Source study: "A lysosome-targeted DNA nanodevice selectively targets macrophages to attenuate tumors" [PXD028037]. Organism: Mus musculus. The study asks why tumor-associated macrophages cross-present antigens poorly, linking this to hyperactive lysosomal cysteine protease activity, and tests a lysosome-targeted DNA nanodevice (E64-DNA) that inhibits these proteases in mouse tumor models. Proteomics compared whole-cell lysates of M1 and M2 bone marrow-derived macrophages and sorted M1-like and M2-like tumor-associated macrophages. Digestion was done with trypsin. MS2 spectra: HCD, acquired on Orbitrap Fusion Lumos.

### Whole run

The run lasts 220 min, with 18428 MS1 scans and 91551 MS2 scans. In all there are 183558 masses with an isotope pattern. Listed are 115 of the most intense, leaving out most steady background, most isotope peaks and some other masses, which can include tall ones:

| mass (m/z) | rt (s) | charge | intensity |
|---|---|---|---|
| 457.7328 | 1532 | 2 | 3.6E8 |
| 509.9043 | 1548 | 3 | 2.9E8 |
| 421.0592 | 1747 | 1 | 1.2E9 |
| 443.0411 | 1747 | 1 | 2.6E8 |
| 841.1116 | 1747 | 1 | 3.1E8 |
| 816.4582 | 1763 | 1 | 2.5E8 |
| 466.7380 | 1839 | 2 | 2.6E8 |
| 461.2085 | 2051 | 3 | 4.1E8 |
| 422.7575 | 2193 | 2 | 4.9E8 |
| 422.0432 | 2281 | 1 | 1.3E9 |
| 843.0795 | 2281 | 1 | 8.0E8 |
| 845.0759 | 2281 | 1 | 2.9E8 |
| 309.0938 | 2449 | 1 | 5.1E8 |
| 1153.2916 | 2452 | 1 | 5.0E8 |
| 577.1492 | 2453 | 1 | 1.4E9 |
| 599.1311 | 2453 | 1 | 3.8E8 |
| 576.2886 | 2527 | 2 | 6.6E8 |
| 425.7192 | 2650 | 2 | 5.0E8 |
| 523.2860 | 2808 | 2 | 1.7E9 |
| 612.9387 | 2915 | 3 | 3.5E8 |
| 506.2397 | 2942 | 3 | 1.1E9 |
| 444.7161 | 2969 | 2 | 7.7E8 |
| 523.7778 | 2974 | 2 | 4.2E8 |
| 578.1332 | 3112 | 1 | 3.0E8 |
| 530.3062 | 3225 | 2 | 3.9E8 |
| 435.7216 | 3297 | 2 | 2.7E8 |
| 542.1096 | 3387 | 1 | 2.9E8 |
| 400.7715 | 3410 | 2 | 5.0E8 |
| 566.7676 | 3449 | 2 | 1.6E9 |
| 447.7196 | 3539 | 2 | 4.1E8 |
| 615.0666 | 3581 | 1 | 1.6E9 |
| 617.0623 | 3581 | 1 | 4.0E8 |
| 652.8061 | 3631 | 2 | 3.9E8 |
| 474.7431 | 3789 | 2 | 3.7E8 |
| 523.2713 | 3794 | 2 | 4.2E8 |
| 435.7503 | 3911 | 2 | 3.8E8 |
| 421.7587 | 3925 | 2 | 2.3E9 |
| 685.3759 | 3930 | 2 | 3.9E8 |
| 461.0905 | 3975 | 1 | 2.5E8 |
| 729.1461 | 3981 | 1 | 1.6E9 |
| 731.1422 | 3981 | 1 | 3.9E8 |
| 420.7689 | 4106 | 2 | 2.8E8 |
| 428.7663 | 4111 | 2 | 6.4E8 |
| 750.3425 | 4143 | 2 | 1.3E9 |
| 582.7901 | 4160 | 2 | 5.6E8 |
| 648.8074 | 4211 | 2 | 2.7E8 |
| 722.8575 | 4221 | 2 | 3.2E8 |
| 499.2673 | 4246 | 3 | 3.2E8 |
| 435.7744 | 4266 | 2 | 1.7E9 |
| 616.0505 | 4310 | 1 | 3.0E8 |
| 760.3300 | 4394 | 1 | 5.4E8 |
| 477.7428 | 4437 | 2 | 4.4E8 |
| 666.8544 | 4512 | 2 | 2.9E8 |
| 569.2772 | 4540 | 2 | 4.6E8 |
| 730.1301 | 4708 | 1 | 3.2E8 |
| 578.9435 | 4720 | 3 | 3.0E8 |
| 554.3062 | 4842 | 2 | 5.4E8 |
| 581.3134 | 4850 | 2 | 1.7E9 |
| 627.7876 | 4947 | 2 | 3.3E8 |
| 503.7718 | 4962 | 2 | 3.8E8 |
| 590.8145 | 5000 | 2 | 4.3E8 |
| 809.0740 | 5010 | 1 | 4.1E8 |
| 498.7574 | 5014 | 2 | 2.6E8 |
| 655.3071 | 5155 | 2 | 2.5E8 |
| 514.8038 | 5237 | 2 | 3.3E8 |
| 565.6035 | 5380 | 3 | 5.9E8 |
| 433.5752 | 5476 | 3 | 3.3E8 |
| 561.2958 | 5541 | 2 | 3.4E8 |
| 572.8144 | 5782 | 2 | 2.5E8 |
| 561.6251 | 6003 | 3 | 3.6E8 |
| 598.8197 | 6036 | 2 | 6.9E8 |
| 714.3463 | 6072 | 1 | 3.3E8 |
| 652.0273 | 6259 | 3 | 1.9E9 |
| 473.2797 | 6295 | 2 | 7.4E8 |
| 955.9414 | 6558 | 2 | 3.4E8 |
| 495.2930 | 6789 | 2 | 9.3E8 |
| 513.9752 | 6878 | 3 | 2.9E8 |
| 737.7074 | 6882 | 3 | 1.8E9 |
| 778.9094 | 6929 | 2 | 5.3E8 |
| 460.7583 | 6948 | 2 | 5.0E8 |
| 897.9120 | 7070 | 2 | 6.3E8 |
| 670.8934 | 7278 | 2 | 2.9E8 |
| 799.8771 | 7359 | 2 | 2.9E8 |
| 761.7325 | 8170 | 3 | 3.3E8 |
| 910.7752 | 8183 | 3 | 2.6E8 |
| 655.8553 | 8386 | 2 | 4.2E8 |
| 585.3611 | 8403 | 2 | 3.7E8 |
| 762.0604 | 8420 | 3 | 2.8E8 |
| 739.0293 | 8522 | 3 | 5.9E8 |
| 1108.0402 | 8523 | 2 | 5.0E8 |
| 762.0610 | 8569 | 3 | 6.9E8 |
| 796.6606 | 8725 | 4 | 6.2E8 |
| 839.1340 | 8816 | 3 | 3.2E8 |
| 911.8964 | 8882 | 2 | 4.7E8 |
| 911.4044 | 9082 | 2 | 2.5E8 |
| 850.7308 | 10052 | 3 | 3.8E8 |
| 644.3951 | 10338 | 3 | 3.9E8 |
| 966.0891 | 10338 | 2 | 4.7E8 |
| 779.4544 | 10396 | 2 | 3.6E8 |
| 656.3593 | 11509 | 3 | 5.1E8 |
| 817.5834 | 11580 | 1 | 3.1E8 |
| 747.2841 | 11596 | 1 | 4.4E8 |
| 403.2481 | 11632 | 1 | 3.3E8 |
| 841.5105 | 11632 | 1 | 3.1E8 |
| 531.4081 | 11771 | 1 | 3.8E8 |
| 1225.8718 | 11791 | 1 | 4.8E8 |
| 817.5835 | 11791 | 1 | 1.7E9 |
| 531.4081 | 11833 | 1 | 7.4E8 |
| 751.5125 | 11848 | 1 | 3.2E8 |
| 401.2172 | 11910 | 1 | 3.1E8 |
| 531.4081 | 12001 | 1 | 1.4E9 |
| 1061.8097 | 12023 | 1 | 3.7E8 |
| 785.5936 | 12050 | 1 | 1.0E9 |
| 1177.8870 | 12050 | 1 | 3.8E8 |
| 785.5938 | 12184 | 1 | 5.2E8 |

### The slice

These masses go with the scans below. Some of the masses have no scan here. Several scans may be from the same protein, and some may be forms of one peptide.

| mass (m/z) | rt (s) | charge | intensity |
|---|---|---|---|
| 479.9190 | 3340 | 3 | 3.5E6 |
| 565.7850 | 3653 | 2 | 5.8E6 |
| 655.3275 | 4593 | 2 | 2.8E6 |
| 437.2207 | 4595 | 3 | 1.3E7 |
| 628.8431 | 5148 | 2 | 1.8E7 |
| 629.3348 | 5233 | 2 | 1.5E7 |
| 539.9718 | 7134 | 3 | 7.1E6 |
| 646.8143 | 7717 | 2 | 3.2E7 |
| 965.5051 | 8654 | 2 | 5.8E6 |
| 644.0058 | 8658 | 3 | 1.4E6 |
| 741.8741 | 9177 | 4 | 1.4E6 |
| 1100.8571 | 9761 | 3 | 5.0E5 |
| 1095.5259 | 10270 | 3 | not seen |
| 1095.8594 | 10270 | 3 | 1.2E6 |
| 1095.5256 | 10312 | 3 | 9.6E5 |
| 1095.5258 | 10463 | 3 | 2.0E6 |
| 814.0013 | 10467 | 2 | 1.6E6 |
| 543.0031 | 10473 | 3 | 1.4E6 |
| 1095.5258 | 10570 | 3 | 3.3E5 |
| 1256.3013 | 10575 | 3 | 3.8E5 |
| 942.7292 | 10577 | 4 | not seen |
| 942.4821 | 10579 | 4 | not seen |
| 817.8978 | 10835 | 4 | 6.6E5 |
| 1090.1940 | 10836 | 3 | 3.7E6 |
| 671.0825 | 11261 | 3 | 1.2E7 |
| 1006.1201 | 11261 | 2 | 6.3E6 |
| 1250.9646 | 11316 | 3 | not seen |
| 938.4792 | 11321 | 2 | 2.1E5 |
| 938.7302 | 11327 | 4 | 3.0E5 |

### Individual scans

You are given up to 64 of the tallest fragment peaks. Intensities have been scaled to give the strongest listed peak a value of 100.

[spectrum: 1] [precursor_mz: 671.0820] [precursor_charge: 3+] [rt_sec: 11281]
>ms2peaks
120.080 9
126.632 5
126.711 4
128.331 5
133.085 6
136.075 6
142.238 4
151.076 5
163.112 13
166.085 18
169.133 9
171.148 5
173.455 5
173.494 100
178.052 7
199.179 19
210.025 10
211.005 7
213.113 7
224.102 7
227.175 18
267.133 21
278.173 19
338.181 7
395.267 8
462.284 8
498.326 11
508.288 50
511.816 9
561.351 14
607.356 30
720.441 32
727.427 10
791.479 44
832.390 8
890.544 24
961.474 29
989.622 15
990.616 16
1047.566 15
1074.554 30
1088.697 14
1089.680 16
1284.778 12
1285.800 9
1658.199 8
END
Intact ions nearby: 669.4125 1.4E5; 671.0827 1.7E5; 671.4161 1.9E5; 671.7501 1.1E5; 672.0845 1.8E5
Peptide call: ILSAITQPVVVVAIVGLYR - near certain
Protein: Guanylate-binding protein 2 (Gbp2, Q9Z0E6) (or a close relative)
Marked peaks: immonium Y = 136.075; a2 = 199.179; b2 = 227.175; y2 = 338.181; internal PVVV = 395.267; b5 = 498.326; y4 = 508.288; y5 = 607.356; y6 = 720.441; b7 = 727.427; y7 = 791.479; y8 = 890.544; y9 = 989.622; y10 = 1088.697

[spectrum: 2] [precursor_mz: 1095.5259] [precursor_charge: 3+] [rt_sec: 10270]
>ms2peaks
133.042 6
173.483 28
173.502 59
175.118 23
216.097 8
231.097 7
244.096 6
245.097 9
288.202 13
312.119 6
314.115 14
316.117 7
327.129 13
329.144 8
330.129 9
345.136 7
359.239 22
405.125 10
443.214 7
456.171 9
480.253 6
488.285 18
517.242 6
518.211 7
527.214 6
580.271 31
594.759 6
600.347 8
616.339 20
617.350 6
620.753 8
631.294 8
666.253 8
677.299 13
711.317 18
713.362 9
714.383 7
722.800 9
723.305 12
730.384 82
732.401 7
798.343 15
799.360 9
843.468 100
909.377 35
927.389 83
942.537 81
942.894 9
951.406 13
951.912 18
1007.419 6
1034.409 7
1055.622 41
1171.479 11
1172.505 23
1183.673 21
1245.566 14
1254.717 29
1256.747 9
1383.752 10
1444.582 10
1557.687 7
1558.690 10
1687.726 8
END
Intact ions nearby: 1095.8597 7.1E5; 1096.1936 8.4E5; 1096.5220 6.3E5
Peptide call: (+42.01)-ASEIHMSEPM(+15.99)C(+57.02)LIENTEAQLVINQEALR - near certain
Protein: Guanylate-binding protein 2 (Gbp2, Q9Z0E6) (or a close relative)
Marked peaks: immonium C(cam) = 133.042; y1 = 175.118; internal NT = 216.097; internal TE = 231.097; internal PM(+15.99) = 245.097; y2 = 288.202; b3-H2O = 312.119; internal EAQ = 329.144; b3 = 330.129; y3 = 359.239; internal PM(+15.99)C(+57.02) = 405.125; b4 = 443.214; y4 = 488.285; internal PM(+15.99)C(+57.02)L = 518.211; b5 = 580.271; y5 = 616.339; internal PM(+15.99)C(+57.02)LI = 631.294; b11++ = 666.253; b6 = 711.317; y6-NH3 = 713.362; b12++ = 722.800; b12++ isotope = 723.305; y6 = 730.384; b7 = 798.343; y7 = 843.468; b8-H2O = 909.377; b8 = 927.389; y8 = 942.537; b16-NH3++ = 942.894; b16++ = 951.406; b16++ isotope = 951.912; b17-NH3++ = 1007.419; y9 = 1055.622; b10 = 1171.479; y10 = 1183.673; y11 = 1254.717; y12 = 1383.752; b12 = 1444.582; b13 = 1557.687; b13 isotope = 1558.690

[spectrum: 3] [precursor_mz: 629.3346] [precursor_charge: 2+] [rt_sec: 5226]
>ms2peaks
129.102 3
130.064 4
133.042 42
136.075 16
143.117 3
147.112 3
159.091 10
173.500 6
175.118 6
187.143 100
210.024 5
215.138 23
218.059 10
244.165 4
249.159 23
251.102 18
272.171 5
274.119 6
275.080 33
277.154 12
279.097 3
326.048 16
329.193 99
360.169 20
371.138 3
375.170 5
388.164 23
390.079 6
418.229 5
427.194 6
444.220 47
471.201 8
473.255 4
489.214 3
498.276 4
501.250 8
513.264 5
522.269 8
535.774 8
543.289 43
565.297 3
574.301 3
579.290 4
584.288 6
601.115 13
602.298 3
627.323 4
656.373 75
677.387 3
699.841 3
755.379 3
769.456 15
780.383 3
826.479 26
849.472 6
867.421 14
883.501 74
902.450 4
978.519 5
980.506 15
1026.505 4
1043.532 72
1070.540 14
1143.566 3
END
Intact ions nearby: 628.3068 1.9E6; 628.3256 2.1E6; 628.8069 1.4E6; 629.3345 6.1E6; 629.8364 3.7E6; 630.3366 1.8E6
Peptide call: TLC(+57.02)GGIIVN(+0.98)GPR - near certain
Protein: Guanylate-binding protein 2 (Gbp2, Q9Z0E6)
Marked peaks: immonium C(cam) = 133.042; y1 = 175.118; a2 = 187.143; b2 = 215.138; internal C(+57.02)G = 218.059; y2 = 272.171; internal C(+57.02)GG = 275.080; y3 = 329.193; b3 = 375.170; internal LC(+57.02)GG = 388.164; y4-NH3 = 427.194; y4 = 444.220; b5-H2O = 471.201; b5 = 489.214; y10++ = 522.269; y5 = 543.289; a6 = 574.301; b6-H2O = 584.288; b6 = 602.298; y6 = 656.373; y7 = 769.456; y8 = 826.479; y9 = 883.501; y10-NH3 = 1026.505; y10 = 1043.532

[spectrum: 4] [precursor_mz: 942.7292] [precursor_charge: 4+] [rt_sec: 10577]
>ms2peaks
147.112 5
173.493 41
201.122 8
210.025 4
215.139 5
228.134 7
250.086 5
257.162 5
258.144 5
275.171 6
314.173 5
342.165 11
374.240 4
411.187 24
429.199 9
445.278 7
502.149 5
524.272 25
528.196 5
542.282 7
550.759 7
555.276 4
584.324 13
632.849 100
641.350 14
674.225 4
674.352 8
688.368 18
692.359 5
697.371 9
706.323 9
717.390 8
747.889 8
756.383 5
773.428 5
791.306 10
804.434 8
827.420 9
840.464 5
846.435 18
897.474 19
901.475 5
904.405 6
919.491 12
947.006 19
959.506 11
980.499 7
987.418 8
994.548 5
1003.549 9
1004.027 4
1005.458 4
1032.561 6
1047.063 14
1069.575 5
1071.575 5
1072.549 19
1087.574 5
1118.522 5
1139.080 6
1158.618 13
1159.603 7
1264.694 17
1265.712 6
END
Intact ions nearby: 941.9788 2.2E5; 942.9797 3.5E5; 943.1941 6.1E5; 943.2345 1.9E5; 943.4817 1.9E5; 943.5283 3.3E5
Peptide call: SLVQTYVGAISN(+0.98)GSLPC(+57.02)M(+15.99)ESAVLTLAQIENSAAVQK via the M+1 peak - very likely
Protein: Guanylate-binding protein 2 (Gbp2, Q9Z0E6)
Marked peaks: y1 = 147.112; b2 = 201.122; y2-H2O = 257.162; y2-NH3 = 258.144; y2 = 275.171; y3 = 374.240; y4 = 445.278; b6-H2O = 674.352; b6 = 692.359; y7 = 717.390; b7-H2O = 773.428; y8 = 846.435; b9-H2O = 901.475; b9 = 919.491; y9 = 959.506; b10 = 1032.561; y10-H2O = 1069.575; y10 = 1087.574; y11 = 1158.618

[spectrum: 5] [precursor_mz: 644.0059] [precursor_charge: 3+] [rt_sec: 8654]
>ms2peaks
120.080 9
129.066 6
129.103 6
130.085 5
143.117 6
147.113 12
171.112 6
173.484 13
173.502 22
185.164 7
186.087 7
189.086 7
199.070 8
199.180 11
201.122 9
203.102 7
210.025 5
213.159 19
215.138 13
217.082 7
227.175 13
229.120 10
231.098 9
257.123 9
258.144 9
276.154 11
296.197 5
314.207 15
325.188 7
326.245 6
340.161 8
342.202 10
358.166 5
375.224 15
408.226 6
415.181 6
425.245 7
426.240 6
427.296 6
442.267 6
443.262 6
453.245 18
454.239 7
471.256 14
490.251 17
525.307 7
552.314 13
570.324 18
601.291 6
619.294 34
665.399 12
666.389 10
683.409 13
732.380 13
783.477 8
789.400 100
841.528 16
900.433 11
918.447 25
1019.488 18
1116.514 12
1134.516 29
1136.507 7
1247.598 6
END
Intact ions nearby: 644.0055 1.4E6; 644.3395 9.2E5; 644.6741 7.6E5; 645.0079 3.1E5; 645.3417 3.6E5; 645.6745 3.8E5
Peptide call: AGQTLVLLDTEGLEDVEK - near certain
Protein: Guanylate-binding protein 2 (Gbp2, Q9Z0E6) (or a close relative)
Marked peaks: b2 = 129.066; y1-H2O = 129.103; y1-NH3 = 130.085; internal GL-CO = 143.117; y1 = 147.113; internal GL = 171.112; internal LV-CO = 185.164; internal GQ = 186.087; internal DT-CO = 189.086; internal DT-H2O = 199.070; internal LL-CO = 199.180; internal LD-CO = 201.122; internal TE-CO = 203.102; internal LV = 213.159; internal TL = 215.138; internal DT = 217.082; internal LL = 227.175; internal LD = 229.120; internal TE = 231.098; b3 = 257.123; y2-H2O = 258.144; y2 = 276.154; internal TLV-H2O = 296.197; internal TLV = 314.207; internal LVL = 326.245; b4-H2O = 340.161; internal LLD = 342.202; y3 = 375.224; internal GLED = 415.181; internal QTLV = 442.267; a5 = 443.262; b5-H2O = 453.245; b5 = 471.256; y4 = 490.251; b6-H2O = 552.314; b6 = 570.324; y5 = 619.294; b7-H2O = 665.399; b7 = 683.409; y6 = 732.380; y7 = 789.400; y8-H2O = 900.433; y8 = 918.447; y9 = 1019.488; y10-H2O = 1116.514; y10 = 1134.516; y11 = 1247.598

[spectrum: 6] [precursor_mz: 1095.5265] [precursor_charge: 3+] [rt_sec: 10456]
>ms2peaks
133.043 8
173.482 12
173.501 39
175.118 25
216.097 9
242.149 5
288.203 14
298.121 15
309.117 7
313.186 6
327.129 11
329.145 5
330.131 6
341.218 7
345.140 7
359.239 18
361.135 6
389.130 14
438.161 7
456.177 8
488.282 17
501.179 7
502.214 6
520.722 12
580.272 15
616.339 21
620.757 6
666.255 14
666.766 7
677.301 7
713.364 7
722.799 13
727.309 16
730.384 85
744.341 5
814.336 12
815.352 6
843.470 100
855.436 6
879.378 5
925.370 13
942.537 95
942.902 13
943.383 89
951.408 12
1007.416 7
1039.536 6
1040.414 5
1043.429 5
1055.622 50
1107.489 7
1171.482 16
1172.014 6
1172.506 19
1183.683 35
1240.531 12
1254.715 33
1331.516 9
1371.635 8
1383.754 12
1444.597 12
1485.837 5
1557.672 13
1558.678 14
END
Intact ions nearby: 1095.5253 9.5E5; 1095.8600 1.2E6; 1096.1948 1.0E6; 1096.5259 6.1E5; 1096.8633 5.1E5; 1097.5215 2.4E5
Same precursor as scan 2, but 3 min later. A modification may sit on another residue here, which would move the fragments between the two sites. The peaks in common include scan 2's y5, y6, y7, y8, y9, y10, y11 and y12.
Peptide call: (+42.01)-ASEIHM(+15.99)SEPMC(+57.02)LIENTEAQLVINQEALR - near certain
Protein: Guanylate-binding protein 2 (Gbp2, Q9Z0E6) (or a close relative)
Marked peaks: immonium C(cam) = 133.043; y1 = 175.118; internal NT = 216.097; internal QL = 242.149; y2 = 288.203; internal AQL = 313.186; internal ENT-H2O = 327.129; internal EAQ = 329.145; b3 = 330.131; internal QLV = 341.218; internal ENT = 345.140; y3 = 359.239; internal PMC(+57.02) = 389.130; y4 = 488.282; internal HM(+15.99)SE = 501.179; internal PMC(+57.02)L = 502.214; b9++ = 520.722; b5 = 580.272; y5 = 616.339; b11++ = 666.255; y6-NH3 = 713.364; b12++ = 722.799; b6 = 727.309; y6 = 730.384; internal PMC(+57.02)LIE = 744.341; b7 = 814.336; y7 = 843.470; y15-H2O++ = 855.436; b8-H2O = 925.370; y8 = 942.537; b16-NH3++ = 942.902; b8 = 943.383; b16++ = 951.408; b17-NH3++ = 1007.416; y9 = 1055.622; b10 = 1171.482; b20++ = 1172.014; y10 = 1183.683; y11 = 1254.715; b11 = 1331.516; y12 = 1383.754; b12 = 1444.597; b13 = 1557.672; b13 isotope = 1558.678

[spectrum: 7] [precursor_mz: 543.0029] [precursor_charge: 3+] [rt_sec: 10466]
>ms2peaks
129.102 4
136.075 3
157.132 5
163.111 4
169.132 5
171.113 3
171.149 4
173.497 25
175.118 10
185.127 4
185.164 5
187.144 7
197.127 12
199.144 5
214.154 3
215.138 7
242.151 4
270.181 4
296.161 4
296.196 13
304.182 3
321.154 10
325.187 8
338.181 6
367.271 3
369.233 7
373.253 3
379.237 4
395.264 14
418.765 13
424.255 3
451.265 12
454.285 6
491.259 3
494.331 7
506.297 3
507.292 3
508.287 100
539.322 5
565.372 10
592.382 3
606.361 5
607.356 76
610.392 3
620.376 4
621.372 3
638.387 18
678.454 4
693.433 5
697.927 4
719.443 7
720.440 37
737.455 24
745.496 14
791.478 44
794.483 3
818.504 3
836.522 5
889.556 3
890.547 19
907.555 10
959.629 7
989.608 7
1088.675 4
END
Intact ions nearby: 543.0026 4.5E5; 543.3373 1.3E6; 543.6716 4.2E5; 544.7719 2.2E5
Relative to scan 1, the neutral mass is about 384.24 Da lighter. The peaks in common include scan 1's y2, y4, y5, y6, y7, y8, y9 and y10.
Peptide call: ITQPVVVVAIVGLYR - near certain
Protein: Guanylate-binding protein 2 (Gbp2, Q9Z0E6) (or a close relative)
Marked peaks: immonium Y = 136.075; internal AI-CO = 157.132; internal VA = 171.113; internal VV-CO = 171.149; y1 = 175.118; internal AI = 185.127; a2 = 187.144; b2-H2O = 197.127; internal VV = 199.144; b2 = 215.138; internal VVA = 270.181; internal PVV = 296.196; y5++ = 304.182; y2-NH3 = 321.154; b3-H2O = 325.187; y2 = 338.181; internal PVVV = 395.264; internal QPVV = 424.255; y3 = 451.265; y4-NH3 = 491.259; internal PVVVV = 494.331; y4 = 508.287; b5 = 539.322; internal PVVVVA = 565.372; y5 = 607.356; a6 = 610.392; b6-H2O = 620.376; b6 = 638.387; b7-H2O = 719.443; y6 = 720.440; b7 = 737.455; y7 = 791.478; b8-H2O = 818.504; b8 = 836.522; b9-H2O = 889.556; y8 = 890.547; b9 = 907.555; y9 = 989.608; y10 = 1088.675

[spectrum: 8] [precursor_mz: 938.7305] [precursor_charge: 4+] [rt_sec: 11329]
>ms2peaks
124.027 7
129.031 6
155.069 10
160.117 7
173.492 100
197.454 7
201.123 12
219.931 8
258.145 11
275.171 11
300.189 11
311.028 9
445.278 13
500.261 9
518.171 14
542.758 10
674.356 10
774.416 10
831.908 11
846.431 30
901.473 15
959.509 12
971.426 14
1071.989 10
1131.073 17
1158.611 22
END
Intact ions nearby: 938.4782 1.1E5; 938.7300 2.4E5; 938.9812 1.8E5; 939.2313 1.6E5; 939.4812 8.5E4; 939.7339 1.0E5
Peptide call: SLVQTYVGAISN(+0.98)GSLPC(+57.02)MESAVLTLAQIENSAAVQK via the M+1 peak - toss-up
Protein: Guanylate-binding protein 2 (Gbp2, Q9Z0E6), if the peptide is right
Marked peaks: b2 = 201.123; y2-NH3 = 258.145; y2 = 275.171; b3 = 300.189; y4 = 445.278; internal PC(+57.02)ME = 518.171; b6-H2O = 674.356; y8 = 846.431; b9-H2O = 901.473; y9 = 959.509; y11 = 1158.611

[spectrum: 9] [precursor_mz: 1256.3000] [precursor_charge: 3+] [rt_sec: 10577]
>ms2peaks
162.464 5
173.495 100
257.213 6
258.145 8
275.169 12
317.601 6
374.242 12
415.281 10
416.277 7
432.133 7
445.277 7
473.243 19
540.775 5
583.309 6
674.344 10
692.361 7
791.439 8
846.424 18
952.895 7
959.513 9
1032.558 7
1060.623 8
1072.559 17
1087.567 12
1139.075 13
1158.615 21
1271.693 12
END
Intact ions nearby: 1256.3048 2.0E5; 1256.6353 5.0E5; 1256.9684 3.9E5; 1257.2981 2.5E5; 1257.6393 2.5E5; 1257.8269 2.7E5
Peptide call: SLVQTYVGAISN(+0.98)GSLPC(+57.02)M(+15.99)ESAVLTLAQIENSAAVQK - very likely
Protein: Guanylate-binding protein 2 (Gbp2, Q9Z0E6)
Marked peaks: y2-NH3 = 258.145; y2 = 275.169; y3 = 374.242; y4 = 445.277; b6-H2O = 674.344; b6 = 692.361; b7 = 791.439; y8 = 846.424; y9 = 959.513; b10 = 1032.558; y10 = 1087.567; y11 = 1158.615; y12 = 1271.693

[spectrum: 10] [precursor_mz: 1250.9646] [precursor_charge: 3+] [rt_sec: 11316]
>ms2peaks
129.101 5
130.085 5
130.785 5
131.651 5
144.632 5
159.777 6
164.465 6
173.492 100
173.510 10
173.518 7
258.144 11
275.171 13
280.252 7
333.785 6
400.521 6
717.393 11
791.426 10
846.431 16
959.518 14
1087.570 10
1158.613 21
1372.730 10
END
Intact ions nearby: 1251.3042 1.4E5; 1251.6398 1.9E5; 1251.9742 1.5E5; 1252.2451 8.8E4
Compared with scan 9, this peptide measures about 16.01 Da lighter. The peaks in common include that scan's b7, y2, y8, y9, y10 and y11.
Peptide call: SLVQTYVGAISN(+0.98)GSLPC(+57.02)MESAVLTLAQIENSAAVQK - toss-up
Protein: Guanylate-binding protein 2 (Gbp2, Q9Z0E6), if the peptide is right
Marked peaks: y1-H2O = 129.101; y1-NH3 = 130.085; y2-NH3 = 258.144; y2 = 275.171; y7 = 717.393; b7 = 791.426; y8 = 846.431; y9 = 959.518; y10 = 1087.570; y11 = 1158.613; y13 = 1372.730

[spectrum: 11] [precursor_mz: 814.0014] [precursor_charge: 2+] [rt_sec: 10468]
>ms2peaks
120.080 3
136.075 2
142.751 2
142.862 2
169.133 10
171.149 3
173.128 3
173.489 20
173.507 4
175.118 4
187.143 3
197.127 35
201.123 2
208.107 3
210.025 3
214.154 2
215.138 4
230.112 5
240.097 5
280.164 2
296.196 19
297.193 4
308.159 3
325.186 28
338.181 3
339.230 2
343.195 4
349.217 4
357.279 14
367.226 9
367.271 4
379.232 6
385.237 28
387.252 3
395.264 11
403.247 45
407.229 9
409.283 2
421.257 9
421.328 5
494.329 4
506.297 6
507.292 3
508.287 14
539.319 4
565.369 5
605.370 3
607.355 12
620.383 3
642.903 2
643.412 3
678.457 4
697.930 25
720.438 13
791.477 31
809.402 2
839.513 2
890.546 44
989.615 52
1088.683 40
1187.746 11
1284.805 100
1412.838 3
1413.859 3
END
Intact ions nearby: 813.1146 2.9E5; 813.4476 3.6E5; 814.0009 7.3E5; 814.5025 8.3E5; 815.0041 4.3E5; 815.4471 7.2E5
Same neutral mass as scan 7, in a different charge state and at about the same time. Recurring here: scan 7's y2, y4, y5, y6, y7, y8, y9 and y10.
Peptide call: ITQPVVVVAIVGLYR - near certain
Protein: Guanylate-binding protein 2 (Gbp2, Q9Z0E6) (or a close relative)
Marked peaks: immonium Y = 136.075; y1 = 175.118; a2 = 187.143; b2-H2O = 197.127; b2 = 215.138; internal TQ = 230.112; internal PVV = 296.196; b3-H2O = 325.186; y2 = 338.181; b3 = 343.195; internal PVVV = 395.264; internal PVVVV = 494.329; y4 = 508.287; b5 = 539.319; internal PVVVVA = 565.369; y5 = 607.355; b6-H2O = 620.383; y12++ = 642.903; y6 = 720.438; y7 = 791.477; y8 = 890.546; y9 = 989.615; y10 = 1088.683; y11 = 1187.746; y12 = 1284.805; y13 = 1412.838

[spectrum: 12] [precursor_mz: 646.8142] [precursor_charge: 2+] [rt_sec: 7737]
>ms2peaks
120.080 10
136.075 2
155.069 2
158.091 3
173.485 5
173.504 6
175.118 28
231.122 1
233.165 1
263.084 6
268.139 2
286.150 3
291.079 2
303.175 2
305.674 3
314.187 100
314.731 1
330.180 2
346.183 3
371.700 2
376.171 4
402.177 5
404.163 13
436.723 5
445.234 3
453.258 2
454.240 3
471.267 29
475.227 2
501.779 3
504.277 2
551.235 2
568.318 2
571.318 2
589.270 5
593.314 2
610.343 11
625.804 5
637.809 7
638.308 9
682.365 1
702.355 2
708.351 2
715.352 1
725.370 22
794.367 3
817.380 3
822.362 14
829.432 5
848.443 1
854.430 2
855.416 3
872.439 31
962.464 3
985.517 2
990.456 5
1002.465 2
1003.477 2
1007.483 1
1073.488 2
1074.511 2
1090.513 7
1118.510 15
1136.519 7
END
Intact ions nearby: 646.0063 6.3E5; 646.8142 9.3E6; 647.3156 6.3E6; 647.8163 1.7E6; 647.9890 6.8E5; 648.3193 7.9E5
Peptide call: C(+39.99)FIFDRPAQR - likely
Protein: Guanylate-binding protein 2 (Gbp2, Q9Z0E6), if the peptide is right
Marked peaks: immonium F = 120.080; y1-NH3 = 158.091; y1 = 175.118; a2 = 263.084; y2-NH3 = 286.150; b2 = 291.079; y2 = 303.175; y5-NH3++ = 305.674; y5++ = 314.187; y6++ = 371.700; a3 = 376.171; b3 = 404.163; y7-NH3++ = 436.723; y7++ = 445.234; y4-H2O = 453.258; y4-NH3 = 454.240; y4 = 471.267; y8++ = 501.779; b4 = 551.235; y5-NH3 = 610.343; prec-H2O++ = 637.809; prec-NH3++ = 638.308; y6-NH3 = 725.370; a6 = 794.367; b6 = 822.362; y7-NH3 = 872.439; y8-NH3 = 985.517; b8 = 990.456; a9 = 1090.513; b9 = 1118.510

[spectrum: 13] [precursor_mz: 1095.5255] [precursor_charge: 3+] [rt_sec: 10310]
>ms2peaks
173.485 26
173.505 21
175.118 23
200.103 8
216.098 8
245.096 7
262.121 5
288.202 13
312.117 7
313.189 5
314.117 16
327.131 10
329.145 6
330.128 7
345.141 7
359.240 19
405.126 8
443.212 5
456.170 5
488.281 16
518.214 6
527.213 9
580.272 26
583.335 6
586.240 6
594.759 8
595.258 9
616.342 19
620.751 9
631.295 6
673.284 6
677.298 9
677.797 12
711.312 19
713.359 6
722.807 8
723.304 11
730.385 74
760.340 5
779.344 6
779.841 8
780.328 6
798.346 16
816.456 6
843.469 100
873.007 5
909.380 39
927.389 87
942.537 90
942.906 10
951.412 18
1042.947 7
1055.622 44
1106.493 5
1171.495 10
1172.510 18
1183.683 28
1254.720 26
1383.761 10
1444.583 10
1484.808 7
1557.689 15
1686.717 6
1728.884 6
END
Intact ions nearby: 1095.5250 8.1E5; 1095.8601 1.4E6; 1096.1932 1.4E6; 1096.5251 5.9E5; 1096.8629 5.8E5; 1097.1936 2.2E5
Same precursor as scan 2. Shared peaks include scan 2's y5, y6, y7, y8, y9, y10, y11 and y12.
Peptide call: (+42.01)-ASEIHMSEPM(+15.99)C(+57.02)LIENTEAQLVINQEALR - near certain
Protein: Guanylate-binding protein 2 (Gbp2, Q9Z0E6) (or a close relative)
Marked peaks: y1 = 175.118; internal AQ = 200.103; internal NT = 216.098; internal PM(+15.99) = 245.096; y2 = 288.202; b3-H2O = 312.117; internal AQL = 313.189; internal ENT-H2O = 327.131; internal EAQ = 329.145; b3 = 330.128; internal ENT = 345.141; y3 = 359.240; internal PM(+15.99)C(+57.02) = 405.126; b4 = 443.212; y4 = 488.281; internal PM(+15.99)C(+57.02)L = 518.214; b5 = 580.272; y10-H2O++ = 583.335; b10++ = 586.240; y5 = 616.342; internal PM(+15.99)C(+57.02)LI = 631.295; b6 = 711.312; y6-NH3 = 713.359; b12++ = 722.807; b12++ isotope = 723.304; y6 = 730.385; internal PM(+15.99)C(+57.02)LIE = 760.340; b13++ = 779.344; b13++ isotope = 779.841; b7-H2O = 780.328; b7 = 798.346; y7 = 843.469; b8-H2O = 909.380; b8 = 927.389; y8 = 942.537; b16-NH3++ = 942.906; b16++ = 951.412; b18-NH3++ = 1042.947; y9 = 1055.622; y10 = 1183.683; y11 = 1254.720; y12 = 1383.761; b12 = 1444.583; y13 = 1484.808; b13 = 1557.689; b14 = 1686.717

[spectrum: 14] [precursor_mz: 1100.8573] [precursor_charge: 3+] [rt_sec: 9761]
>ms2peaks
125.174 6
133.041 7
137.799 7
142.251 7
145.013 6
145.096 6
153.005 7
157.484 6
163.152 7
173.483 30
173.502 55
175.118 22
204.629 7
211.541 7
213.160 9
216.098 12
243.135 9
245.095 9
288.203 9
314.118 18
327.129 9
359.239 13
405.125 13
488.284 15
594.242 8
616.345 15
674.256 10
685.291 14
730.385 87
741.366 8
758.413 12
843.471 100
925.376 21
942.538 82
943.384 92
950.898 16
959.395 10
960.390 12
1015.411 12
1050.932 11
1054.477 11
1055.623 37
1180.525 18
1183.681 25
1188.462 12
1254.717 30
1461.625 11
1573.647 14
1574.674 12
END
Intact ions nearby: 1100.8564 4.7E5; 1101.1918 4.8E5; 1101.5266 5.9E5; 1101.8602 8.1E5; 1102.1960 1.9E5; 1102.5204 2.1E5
Against scan 6, the neutral mass is about 15.99 Da heavier. The peaks in common include that scan's y4, y5, y6, y7, y8, y9, y10 and y11. Moved by the same mass, divided by the ion's charge: that scan's b11++ to 674.256.
Peptide call: (+42.01)-ASEIHM(+15.99)SEPM(+15.99)C(+57.02)LIENTEAQLVINQEALR - near certain
Protein: Guanylate-binding protein 2 (Gbp2, Q9Z0E6) (or a close relative)
Marked peaks: immonium C(cam) = 133.041; y1 = 175.118; internal LV = 213.160; internal NT = 216.098; internal EI = 243.135; internal PM(+15.99) = 245.095; y2 = 288.203; y3 = 359.239; internal PM(+15.99)C(+57.02) = 405.125; y4 = 488.284; b10++ = 594.242; y5 = 616.345; b11++ = 674.256; y6 = 730.385; y7 = 843.471; b8-H2O = 925.376; y8 = 942.538; b8 = 943.384; b16-NH3++ = 950.898; b17-NH3++ = 1015.411; b18-NH3++ = 1050.932; y9 = 1055.623; y10 = 1183.681; y11 = 1254.717

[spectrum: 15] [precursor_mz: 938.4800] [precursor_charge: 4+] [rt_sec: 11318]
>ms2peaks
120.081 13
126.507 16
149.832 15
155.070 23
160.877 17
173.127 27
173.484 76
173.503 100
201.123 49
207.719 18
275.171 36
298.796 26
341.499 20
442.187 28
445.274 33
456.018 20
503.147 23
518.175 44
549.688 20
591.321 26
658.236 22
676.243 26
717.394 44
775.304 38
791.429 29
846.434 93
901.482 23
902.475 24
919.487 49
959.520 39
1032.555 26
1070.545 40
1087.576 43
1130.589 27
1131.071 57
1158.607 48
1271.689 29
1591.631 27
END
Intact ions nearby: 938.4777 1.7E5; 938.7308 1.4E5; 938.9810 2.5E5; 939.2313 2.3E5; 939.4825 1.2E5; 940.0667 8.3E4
Compared with scan 9, the neutral mass is about 15.99 Da lighter. Recurring here: that scan's b10, y2, y4, y8, y9, y10, y11 and y12.
Peptide call: SLVQTYVGAISN(+0.98)GSLPC(+57.02)MESAVLTLAQIENSAAVQK - very likely
Protein: Guanylate-binding protein 2 (Gbp2, Q9Z0E6)
Marked peaks: a2 = 173.127; b2 = 201.123; y2 = 275.171; y4 = 445.274; internal PC(+57.02)ME = 518.175; internal PC(+57.02)MESA = 676.243; y7 = 717.394; b7 = 791.429; y8 = 846.434; b9-H2O = 901.482; b9-NH3 = 902.475; b9 = 919.487; y9 = 959.520; b10 = 1032.555; y10-NH3 = 1070.545; y10 = 1087.576; y21++ = 1130.589; y11 = 1158.607; y12 = 1271.689

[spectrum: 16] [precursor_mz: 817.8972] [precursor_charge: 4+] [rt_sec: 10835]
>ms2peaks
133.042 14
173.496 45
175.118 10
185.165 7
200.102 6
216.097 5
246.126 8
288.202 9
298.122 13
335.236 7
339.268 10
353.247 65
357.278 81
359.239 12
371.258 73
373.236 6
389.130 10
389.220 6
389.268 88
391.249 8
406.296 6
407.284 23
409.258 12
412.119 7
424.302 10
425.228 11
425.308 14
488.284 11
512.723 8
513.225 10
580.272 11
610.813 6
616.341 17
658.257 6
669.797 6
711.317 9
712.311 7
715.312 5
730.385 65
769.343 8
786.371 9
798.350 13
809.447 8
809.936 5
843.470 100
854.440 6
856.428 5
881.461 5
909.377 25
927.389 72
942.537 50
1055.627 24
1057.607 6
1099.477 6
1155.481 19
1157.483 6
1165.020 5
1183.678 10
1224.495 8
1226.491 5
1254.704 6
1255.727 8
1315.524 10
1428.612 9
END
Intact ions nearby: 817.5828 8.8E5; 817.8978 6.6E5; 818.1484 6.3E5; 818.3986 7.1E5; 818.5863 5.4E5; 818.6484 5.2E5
Against scan 13, the neutral mass is about 15.99 Da lighter. Shared peaks include that scan's y4, y5, y6, y7, y8, y9, y10 and y11. Moved by the same mass: that scan's b12 to 1428.612.
Peptide call: (+42.01)-ASEIHMSEPMC(+57.02)LIENTEAQLVINQEALR - near certain
Protein: Guanylate-binding protein 2 (Gbp2, Q9Z0E6) (or a close relative)
Marked peaks: immonium C(cam) = 133.042; y1 = 175.118; internal AQ = 200.102; internal NT = 216.097; y2 = 288.202; y3 = 359.239; internal PMC(+57.02) = 389.130; y4 = 488.284; b9++ = 512.723; b5 = 580.272; y5 = 616.341; b11++ = 658.257; b6 = 711.317; y6 = 730.385; b7 = 798.350; y7 = 843.470; b8-H2O = 909.377; b8 = 927.389; y8 = 942.537; y9 = 1055.627; b10 = 1155.481; y10 = 1183.678; y11 = 1254.704; b11 = 1315.524; b12 = 1428.612

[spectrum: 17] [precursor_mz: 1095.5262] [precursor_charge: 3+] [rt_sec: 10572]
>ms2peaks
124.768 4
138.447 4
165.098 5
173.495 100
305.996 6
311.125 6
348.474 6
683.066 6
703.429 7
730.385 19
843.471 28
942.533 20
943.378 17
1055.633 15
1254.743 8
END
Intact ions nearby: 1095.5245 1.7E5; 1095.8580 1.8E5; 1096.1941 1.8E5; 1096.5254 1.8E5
Same precursor as scan 2, but 5 min later. A modification may sit on another residue here, which would move the fragments between the two sites. Shared peaks include that scan's y6, y7, y8 and y9.
Peptide call: (+42.01)-ASEIHM(+15.99)SEPMC(+57.02)LIENTEAQLVINQEALR - toss-up
Protein: Guanylate-binding protein 2 (Gbp2, Q9Z0E6) (or a close relative), if the peptide is right
Marked peaks: y6 = 730.385; y7 = 843.471; y8 = 942.533; b8 = 943.378; y9 = 1055.633

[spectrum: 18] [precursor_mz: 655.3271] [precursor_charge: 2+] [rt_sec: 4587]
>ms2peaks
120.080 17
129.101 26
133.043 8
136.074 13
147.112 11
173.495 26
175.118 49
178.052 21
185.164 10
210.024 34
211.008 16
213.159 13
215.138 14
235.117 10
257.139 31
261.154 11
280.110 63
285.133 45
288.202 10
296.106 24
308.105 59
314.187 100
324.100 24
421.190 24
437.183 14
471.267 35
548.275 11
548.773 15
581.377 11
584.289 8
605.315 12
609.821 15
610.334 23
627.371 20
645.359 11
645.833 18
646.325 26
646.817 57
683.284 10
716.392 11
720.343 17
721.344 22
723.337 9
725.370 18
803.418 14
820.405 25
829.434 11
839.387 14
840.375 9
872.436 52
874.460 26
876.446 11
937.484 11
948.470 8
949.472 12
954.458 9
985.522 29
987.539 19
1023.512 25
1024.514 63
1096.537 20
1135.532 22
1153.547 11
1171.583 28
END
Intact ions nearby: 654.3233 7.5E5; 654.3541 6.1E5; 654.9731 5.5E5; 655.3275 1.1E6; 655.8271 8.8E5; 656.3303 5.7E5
Peptide call: C(+57.02)FIFDRPAQR - near certain
Protein: Guanylate-binding protein 2 (Gbp2, Q9Z0E6)
Marked peaks: immonium F = 120.080; a1 = 133.043; y1 = 175.118; a2 = 280.110; b2 = 308.105; y5++ = 314.187; b3 = 421.190; y4 = 471.267; y5-NH3 = 610.334; y5 = 627.371; prec-H2O++ = 646.325; prec-NH3++ = 646.817; b5 = 683.284; y6-NH3 = 725.370; b6 = 839.387; y7-NH3 = 872.436; y8-NH3 = 985.522; b9 = 1135.532

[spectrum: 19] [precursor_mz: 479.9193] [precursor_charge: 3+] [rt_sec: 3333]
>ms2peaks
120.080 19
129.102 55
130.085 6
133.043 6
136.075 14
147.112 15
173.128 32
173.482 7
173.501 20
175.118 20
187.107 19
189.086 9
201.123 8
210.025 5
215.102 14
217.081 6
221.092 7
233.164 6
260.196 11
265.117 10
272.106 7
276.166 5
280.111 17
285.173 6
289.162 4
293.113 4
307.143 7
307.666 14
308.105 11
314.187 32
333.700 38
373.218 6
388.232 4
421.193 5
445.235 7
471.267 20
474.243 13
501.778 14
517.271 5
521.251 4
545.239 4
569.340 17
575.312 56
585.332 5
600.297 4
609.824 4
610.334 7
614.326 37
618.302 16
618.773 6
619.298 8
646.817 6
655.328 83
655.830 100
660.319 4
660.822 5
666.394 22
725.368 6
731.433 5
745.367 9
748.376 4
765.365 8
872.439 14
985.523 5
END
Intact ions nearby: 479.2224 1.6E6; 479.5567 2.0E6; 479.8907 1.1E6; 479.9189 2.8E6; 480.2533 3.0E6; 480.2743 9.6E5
Compared with scan 18, the neutral mass is about 128.10 Da heavier. The peaks in common include scan 18's y1, y4 and y5++.
Peptide call: KC(+57.02)FIFDRPAQR - near certain
Protein: Guanylate-binding protein 2 (Gbp2, Q9Z0E6)
Marked peaks: immonium F = 120.080; immonium C(cam) = 133.043; y1 = 175.118; b2-NH3 = 272.106; y5++ = 314.187; internal C(+57.02)FI = 421.193; y7++ = 445.235; y4 = 471.267; prec-NH3+++ = 474.243; y8++ = 501.778; y9++ = 575.312; y10-NH3++ = 646.817; y10++ = 655.328; y10++ isotope = 655.830; y6-NH3 = 725.368; y7-NH3 = 872.439; y8-NH3 = 985.523
Apparently also in the isolation window: DVMPEVNR/2 at m/z 480.23, with b2 = 215.102; y2 = 289.162; y3 = 388.232; y4 = 517.271; y5 = 614.326; y6 = 745.367

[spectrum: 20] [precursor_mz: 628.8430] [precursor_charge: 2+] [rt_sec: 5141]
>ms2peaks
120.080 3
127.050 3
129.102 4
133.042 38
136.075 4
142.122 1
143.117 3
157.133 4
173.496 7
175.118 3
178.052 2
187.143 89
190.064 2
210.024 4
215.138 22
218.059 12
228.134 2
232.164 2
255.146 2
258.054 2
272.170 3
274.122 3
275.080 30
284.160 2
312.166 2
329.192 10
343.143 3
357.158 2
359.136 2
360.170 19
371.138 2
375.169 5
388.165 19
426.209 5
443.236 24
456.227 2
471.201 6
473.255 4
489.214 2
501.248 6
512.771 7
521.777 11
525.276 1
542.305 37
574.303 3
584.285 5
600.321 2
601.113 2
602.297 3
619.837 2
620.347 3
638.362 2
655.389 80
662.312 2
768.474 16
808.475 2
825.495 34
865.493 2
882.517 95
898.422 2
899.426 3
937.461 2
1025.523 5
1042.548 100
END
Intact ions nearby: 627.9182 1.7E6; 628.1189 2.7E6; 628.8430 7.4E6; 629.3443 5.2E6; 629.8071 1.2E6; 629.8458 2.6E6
Against scan 3, the neutral mass is about 0.98 Da lighter. Recurring here: that scan's b2, b3, b5, b6, y1, y2 and y3. Shifted by that mass: that scan's y4 to 443.236, y5 to 542.305, y6 to 655.389, y7 to 768.474, y8 to 825.495.
Peptide call: TLC(+57.02)GGIIVNGPR - near certain
Protein: Guanylate-binding protein 2 (Gbp2, Q9Z0E6)
Marked peaks: immonium C(cam) = 133.042; y1 = 175.118; a2 = 187.143; internal C(+57.02)G-CO = 190.064; b2 = 215.138; internal C(+57.02)G = 218.059; internal GGI = 228.134; y2-NH3 = 255.146; y2 = 272.170; internal LC(+57.02) = 274.122; internal C(+57.02)GG = 275.080; y3-NH3 = 312.166; y3 = 329.192; b3-H2O = 357.158; b3 = 375.169; internal LC(+57.02)GG = 388.165; y4-NH3 = 426.209; y4 = 443.236; b5-H2O = 471.201; b5 = 489.214; y10++ = 521.777; y5-NH3 = 525.276; y5 = 542.305; a6 = 574.303; b6-H2O = 584.285; b6 = 602.297; prec-H2O++ = 619.837; y6-NH3 = 638.362; y6 = 655.389; y7 = 768.474; y8-NH3 = 808.475; y8 = 825.495; y9-NH3 = 865.493; y9 = 882.517; y10-NH3 = 1025.523; y10 = 1042.548

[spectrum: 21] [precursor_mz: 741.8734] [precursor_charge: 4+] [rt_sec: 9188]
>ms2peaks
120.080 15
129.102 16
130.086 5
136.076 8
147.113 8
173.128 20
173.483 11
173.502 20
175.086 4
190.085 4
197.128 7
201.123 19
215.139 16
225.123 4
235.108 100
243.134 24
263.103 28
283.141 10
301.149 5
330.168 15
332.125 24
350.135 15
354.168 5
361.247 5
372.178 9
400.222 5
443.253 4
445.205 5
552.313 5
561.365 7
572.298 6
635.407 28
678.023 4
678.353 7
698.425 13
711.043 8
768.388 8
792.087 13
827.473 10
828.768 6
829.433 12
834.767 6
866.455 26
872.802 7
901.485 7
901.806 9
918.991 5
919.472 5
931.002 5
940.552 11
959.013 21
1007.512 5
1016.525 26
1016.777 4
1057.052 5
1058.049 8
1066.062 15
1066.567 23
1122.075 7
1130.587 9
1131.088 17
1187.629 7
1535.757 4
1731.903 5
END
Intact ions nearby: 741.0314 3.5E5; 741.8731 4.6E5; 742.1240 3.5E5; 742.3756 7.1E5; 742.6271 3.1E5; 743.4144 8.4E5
Peptide call: DFSLELEVN(+0.98)GKPVTSDEYLEHSLTLK - near certain
Protein: Guanylate-binding protein 2 (Gbp2, Q9Z0E6)
Marked peaks: immonium F = 120.080; y1-H2O = 129.102; y1-NH3 = 130.086; immonium Y = 136.076; y1 = 147.113; internal SL-CO = 173.128; internal PV = 197.128; internal SL = 201.123; internal LT = 215.139; internal LE-H2O = 225.123; a2 = 235.108; internal LE = 243.134; b2 = 263.103; internal SLE = 330.168; b3-H2O = 332.125; b3 = 350.135; internal ELE-H2O = 354.168; y3 = 361.247; internal ELE = 372.178; internal VN(+0.98)GK = 400.222; internal SLEL = 443.253; b4-H2O = 445.205; y9++ = 552.313; y5 = 561.365; y18+++ = 678.023; y18+++ isotope = 678.353; y6 = 698.425; y19+++ = 711.043; y13++ = 768.388; y7 = 827.473; y22+++ = 834.767; y15++ = 866.455; y24+++ = 901.485; y8 = 940.552; y17++ = 959.013; y18-H2O++ = 1007.512; y18++ = 1016.525; y19-H2O++ = 1057.052; y19++ = 1066.062; y19++ isotope = 1066.567; y20-NH3++ = 1122.075; y20++ = 1130.587; y20++ isotope = 1131.088; y13 = 1535.757; y15 = 1731.903

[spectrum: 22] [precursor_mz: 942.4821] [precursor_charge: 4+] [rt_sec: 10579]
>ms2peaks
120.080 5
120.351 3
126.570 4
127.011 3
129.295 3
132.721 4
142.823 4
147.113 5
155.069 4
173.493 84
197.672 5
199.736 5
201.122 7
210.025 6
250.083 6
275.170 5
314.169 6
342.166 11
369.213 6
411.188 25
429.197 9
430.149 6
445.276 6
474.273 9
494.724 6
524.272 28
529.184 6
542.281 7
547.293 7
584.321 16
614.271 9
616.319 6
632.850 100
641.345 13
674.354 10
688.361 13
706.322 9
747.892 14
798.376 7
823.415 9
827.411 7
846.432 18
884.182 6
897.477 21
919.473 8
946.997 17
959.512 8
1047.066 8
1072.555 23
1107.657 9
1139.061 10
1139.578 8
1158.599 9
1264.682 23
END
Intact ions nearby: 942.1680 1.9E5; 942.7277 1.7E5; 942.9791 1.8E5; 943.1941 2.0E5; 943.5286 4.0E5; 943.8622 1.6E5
Peptide call: SLVQTYVGAISNGSLPC(+57.02)M(+15.99)ESAVLTLAQIENSAAVQK via the M+1 peak - toss-up
Protein: Guanylate-binding protein 2 (Gbp2, Q9Z0E6), if the peptide is right
Marked peaks: y1 = 147.113; b2 = 201.122; y2 = 275.170; y4 = 445.276; b6-H2O = 674.354; y8 = 846.432; b9 = 919.473; y9 = 959.512; y11 = 1158.599

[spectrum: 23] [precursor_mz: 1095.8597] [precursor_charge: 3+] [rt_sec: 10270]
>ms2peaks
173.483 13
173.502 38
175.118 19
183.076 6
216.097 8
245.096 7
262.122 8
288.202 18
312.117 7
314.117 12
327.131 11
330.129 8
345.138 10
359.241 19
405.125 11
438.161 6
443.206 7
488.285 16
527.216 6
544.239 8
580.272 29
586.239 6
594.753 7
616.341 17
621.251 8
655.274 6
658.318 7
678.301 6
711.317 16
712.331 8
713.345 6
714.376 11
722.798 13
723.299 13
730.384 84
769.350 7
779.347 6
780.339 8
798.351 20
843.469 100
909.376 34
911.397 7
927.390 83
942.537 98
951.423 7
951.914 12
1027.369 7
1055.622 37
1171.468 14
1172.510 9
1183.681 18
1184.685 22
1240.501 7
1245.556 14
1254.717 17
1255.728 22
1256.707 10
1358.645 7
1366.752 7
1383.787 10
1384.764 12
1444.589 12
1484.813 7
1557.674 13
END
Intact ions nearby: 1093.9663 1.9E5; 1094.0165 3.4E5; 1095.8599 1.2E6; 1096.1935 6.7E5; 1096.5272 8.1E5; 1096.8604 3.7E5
Peptide call: (+43.01)-ASEIHMSEPM(+15.99)C(+57.02)LIENTEAQLVINQEALR - long shot; or (+43.01)-ASEIHM(+15.99)SEPMC(+57.02)LIENTEAQLVINQEALR - long shot
Same sequence; the site is what is uncertain.
Protein: Guanylate-binding protein 2 (Gbp2, Q9Z0E6) (or a close relative), if the peptide is right
Marked peaks (best match): y1 = 175.118; internal NT = 216.097; internal PM(+15.99) = 245.096; y2 = 288.202; internal ENT-H2O = 327.131; internal ENT = 345.138; y3 = 359.241; internal PM(+15.99)C(+57.02) = 405.125; y4 = 488.285; y5 = 616.341; b12++ = 723.299; y6 = 730.384; y7 = 843.469; y8 = 942.537; b16++ = 951.914; y9 = 1055.622; b20++ = 1172.510; y10 = 1183.681; y10 isotope = 1184.685; y11 = 1254.717; y11 isotope = 1255.728; y13 = 1484.813

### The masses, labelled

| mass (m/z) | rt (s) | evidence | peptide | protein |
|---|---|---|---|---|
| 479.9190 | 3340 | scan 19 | KC(+57.02)FIFDRPAQR | Gbp2 |
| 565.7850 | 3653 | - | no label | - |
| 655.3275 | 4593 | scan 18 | C(+57.02)FIFDRPAQR | Gbp2 |
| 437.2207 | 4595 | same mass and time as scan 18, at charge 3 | C(+57.02)FIFDRPAQR | Gbp2 |
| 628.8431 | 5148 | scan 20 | TLC(+57.02)GGIIVNGPR | Gbp2 |
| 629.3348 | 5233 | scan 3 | TLC(+57.02)GGIIVN(+0.98)GPR | Gbp2 |
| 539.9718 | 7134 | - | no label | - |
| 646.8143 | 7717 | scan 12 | C(+39.99)FIFDRPAQR (uncertain) | Gbp2, if the peptide is right |
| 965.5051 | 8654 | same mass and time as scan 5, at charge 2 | AGQTLVLLDTEGLEDVEK | Gbp2 (or a close relative) |
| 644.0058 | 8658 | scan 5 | AGQTLVLLDTEGLEDVEK | Gbp2 (or a close relative) |
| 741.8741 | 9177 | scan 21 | DFSLELEVN(+0.98)GKPVTSDEYLEHSLTLK | Gbp2 |
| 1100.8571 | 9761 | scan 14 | (+42.01)-ASEIHM(+15.99)SEPM(+15.99)C(+57.02)LIENTEAQLVINQEALR | Gbp2 (or a close relative) |
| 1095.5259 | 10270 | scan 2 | (+42.01)-ASEIHMSEPM(+15.99)C(+57.02)LIENTEAQLVINQEALR | Gbp2 (or a close relative) |
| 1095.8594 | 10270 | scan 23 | (+43.01)-ASEIHMSEPM(+15.99)C(+57.02)LIENTEAQLVINQEALR (only a guess) | Gbp2 (or a close relative), if the peptide is right |
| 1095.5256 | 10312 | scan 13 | (+42.01)-ASEIHMSEPM(+15.99)C(+57.02)LIENTEAQLVINQEALR | Gbp2 (or a close relative) |
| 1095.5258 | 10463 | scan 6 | (+42.01)-ASEIHM(+15.99)SEPMC(+57.02)LIENTEAQLVINQEALR | Gbp2 (or a close relative) |
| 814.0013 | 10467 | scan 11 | ITQPVVVVAIVGLYR | Gbp2 (or a close relative) |
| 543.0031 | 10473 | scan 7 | ITQPVVVVAIVGLYR | Gbp2 (or a close relative) |
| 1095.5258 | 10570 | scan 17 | (+42.01)-ASEIHM(+15.99)SEPMC(+57.02)LIENTEAQLVINQEALR (uncertain) | Gbp2 (or a close relative), if the peptide is right |
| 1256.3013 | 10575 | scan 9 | SLVQTYVGAISN(+0.98)GSLPC(+57.02)M(+15.99)ESAVLTLAQIENSAAVQK | Gbp2 |
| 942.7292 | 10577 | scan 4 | SLVQTYVGAISN(+0.98)GSLPC(+57.02)M(+15.99)ESAVLTLAQIENSAAVQK via the M+1 peak | Gbp2 |
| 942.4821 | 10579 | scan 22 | SLVQTYVGAISNGSLPC(+57.02)M(+15.99)ESAVLTLAQIENSAAVQK via the M+1 peak (uncertain) | Gbp2, if the peptide is right |
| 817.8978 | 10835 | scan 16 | (+42.01)-ASEIHMSEPMC(+57.02)LIENTEAQLVINQEALR | Gbp2 (or a close relative) |
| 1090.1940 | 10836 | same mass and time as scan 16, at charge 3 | (+42.01)-ASEIHMSEPMC(+57.02)LIENTEAQLVINQEALR | Gbp2 (or a close relative) |
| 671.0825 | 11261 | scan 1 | ILSAITQPVVVVAIVGLYR | Gbp2 (or a close relative) |
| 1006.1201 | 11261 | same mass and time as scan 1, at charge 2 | ILSAITQPVVVVAIVGLYR | Gbp2 (or a close relative) |
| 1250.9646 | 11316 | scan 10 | SLVQTYVGAISN(+0.98)GSLPC(+57.02)MESAVLTLAQIENSAAVQK (uncertain) | Gbp2, if the peptide is right |
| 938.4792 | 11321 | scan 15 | SLVQTYVGAISN(+0.98)GSLPC(+57.02)MESAVLTLAQIENSAAVQK | Gbp2 |
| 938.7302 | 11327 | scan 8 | SLVQTYVGAISN(+0.98)GSLPC(+57.02)MESAVLTLAQIENSAAVQK via the M+1 peak (uncertain) | Gbp2, if the peptide is right |

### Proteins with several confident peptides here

- Scans 1, 2, 3, 4, 5, 6, 7, 9, 11, 13, 14, 15, 16, 18, 19, 20 and 21: 9 peptides of Guanylate-binding protein 2 (Gbp2, Q9Z0E6). These scans cover residues 2-48, 89-106, 182-207, 232-242, 279-290 and 293-328 of its 589 residues. 4 of the peptides could also come from a close relative. Scans 8, 10, 12, 17, 22 and 23 may belong here too.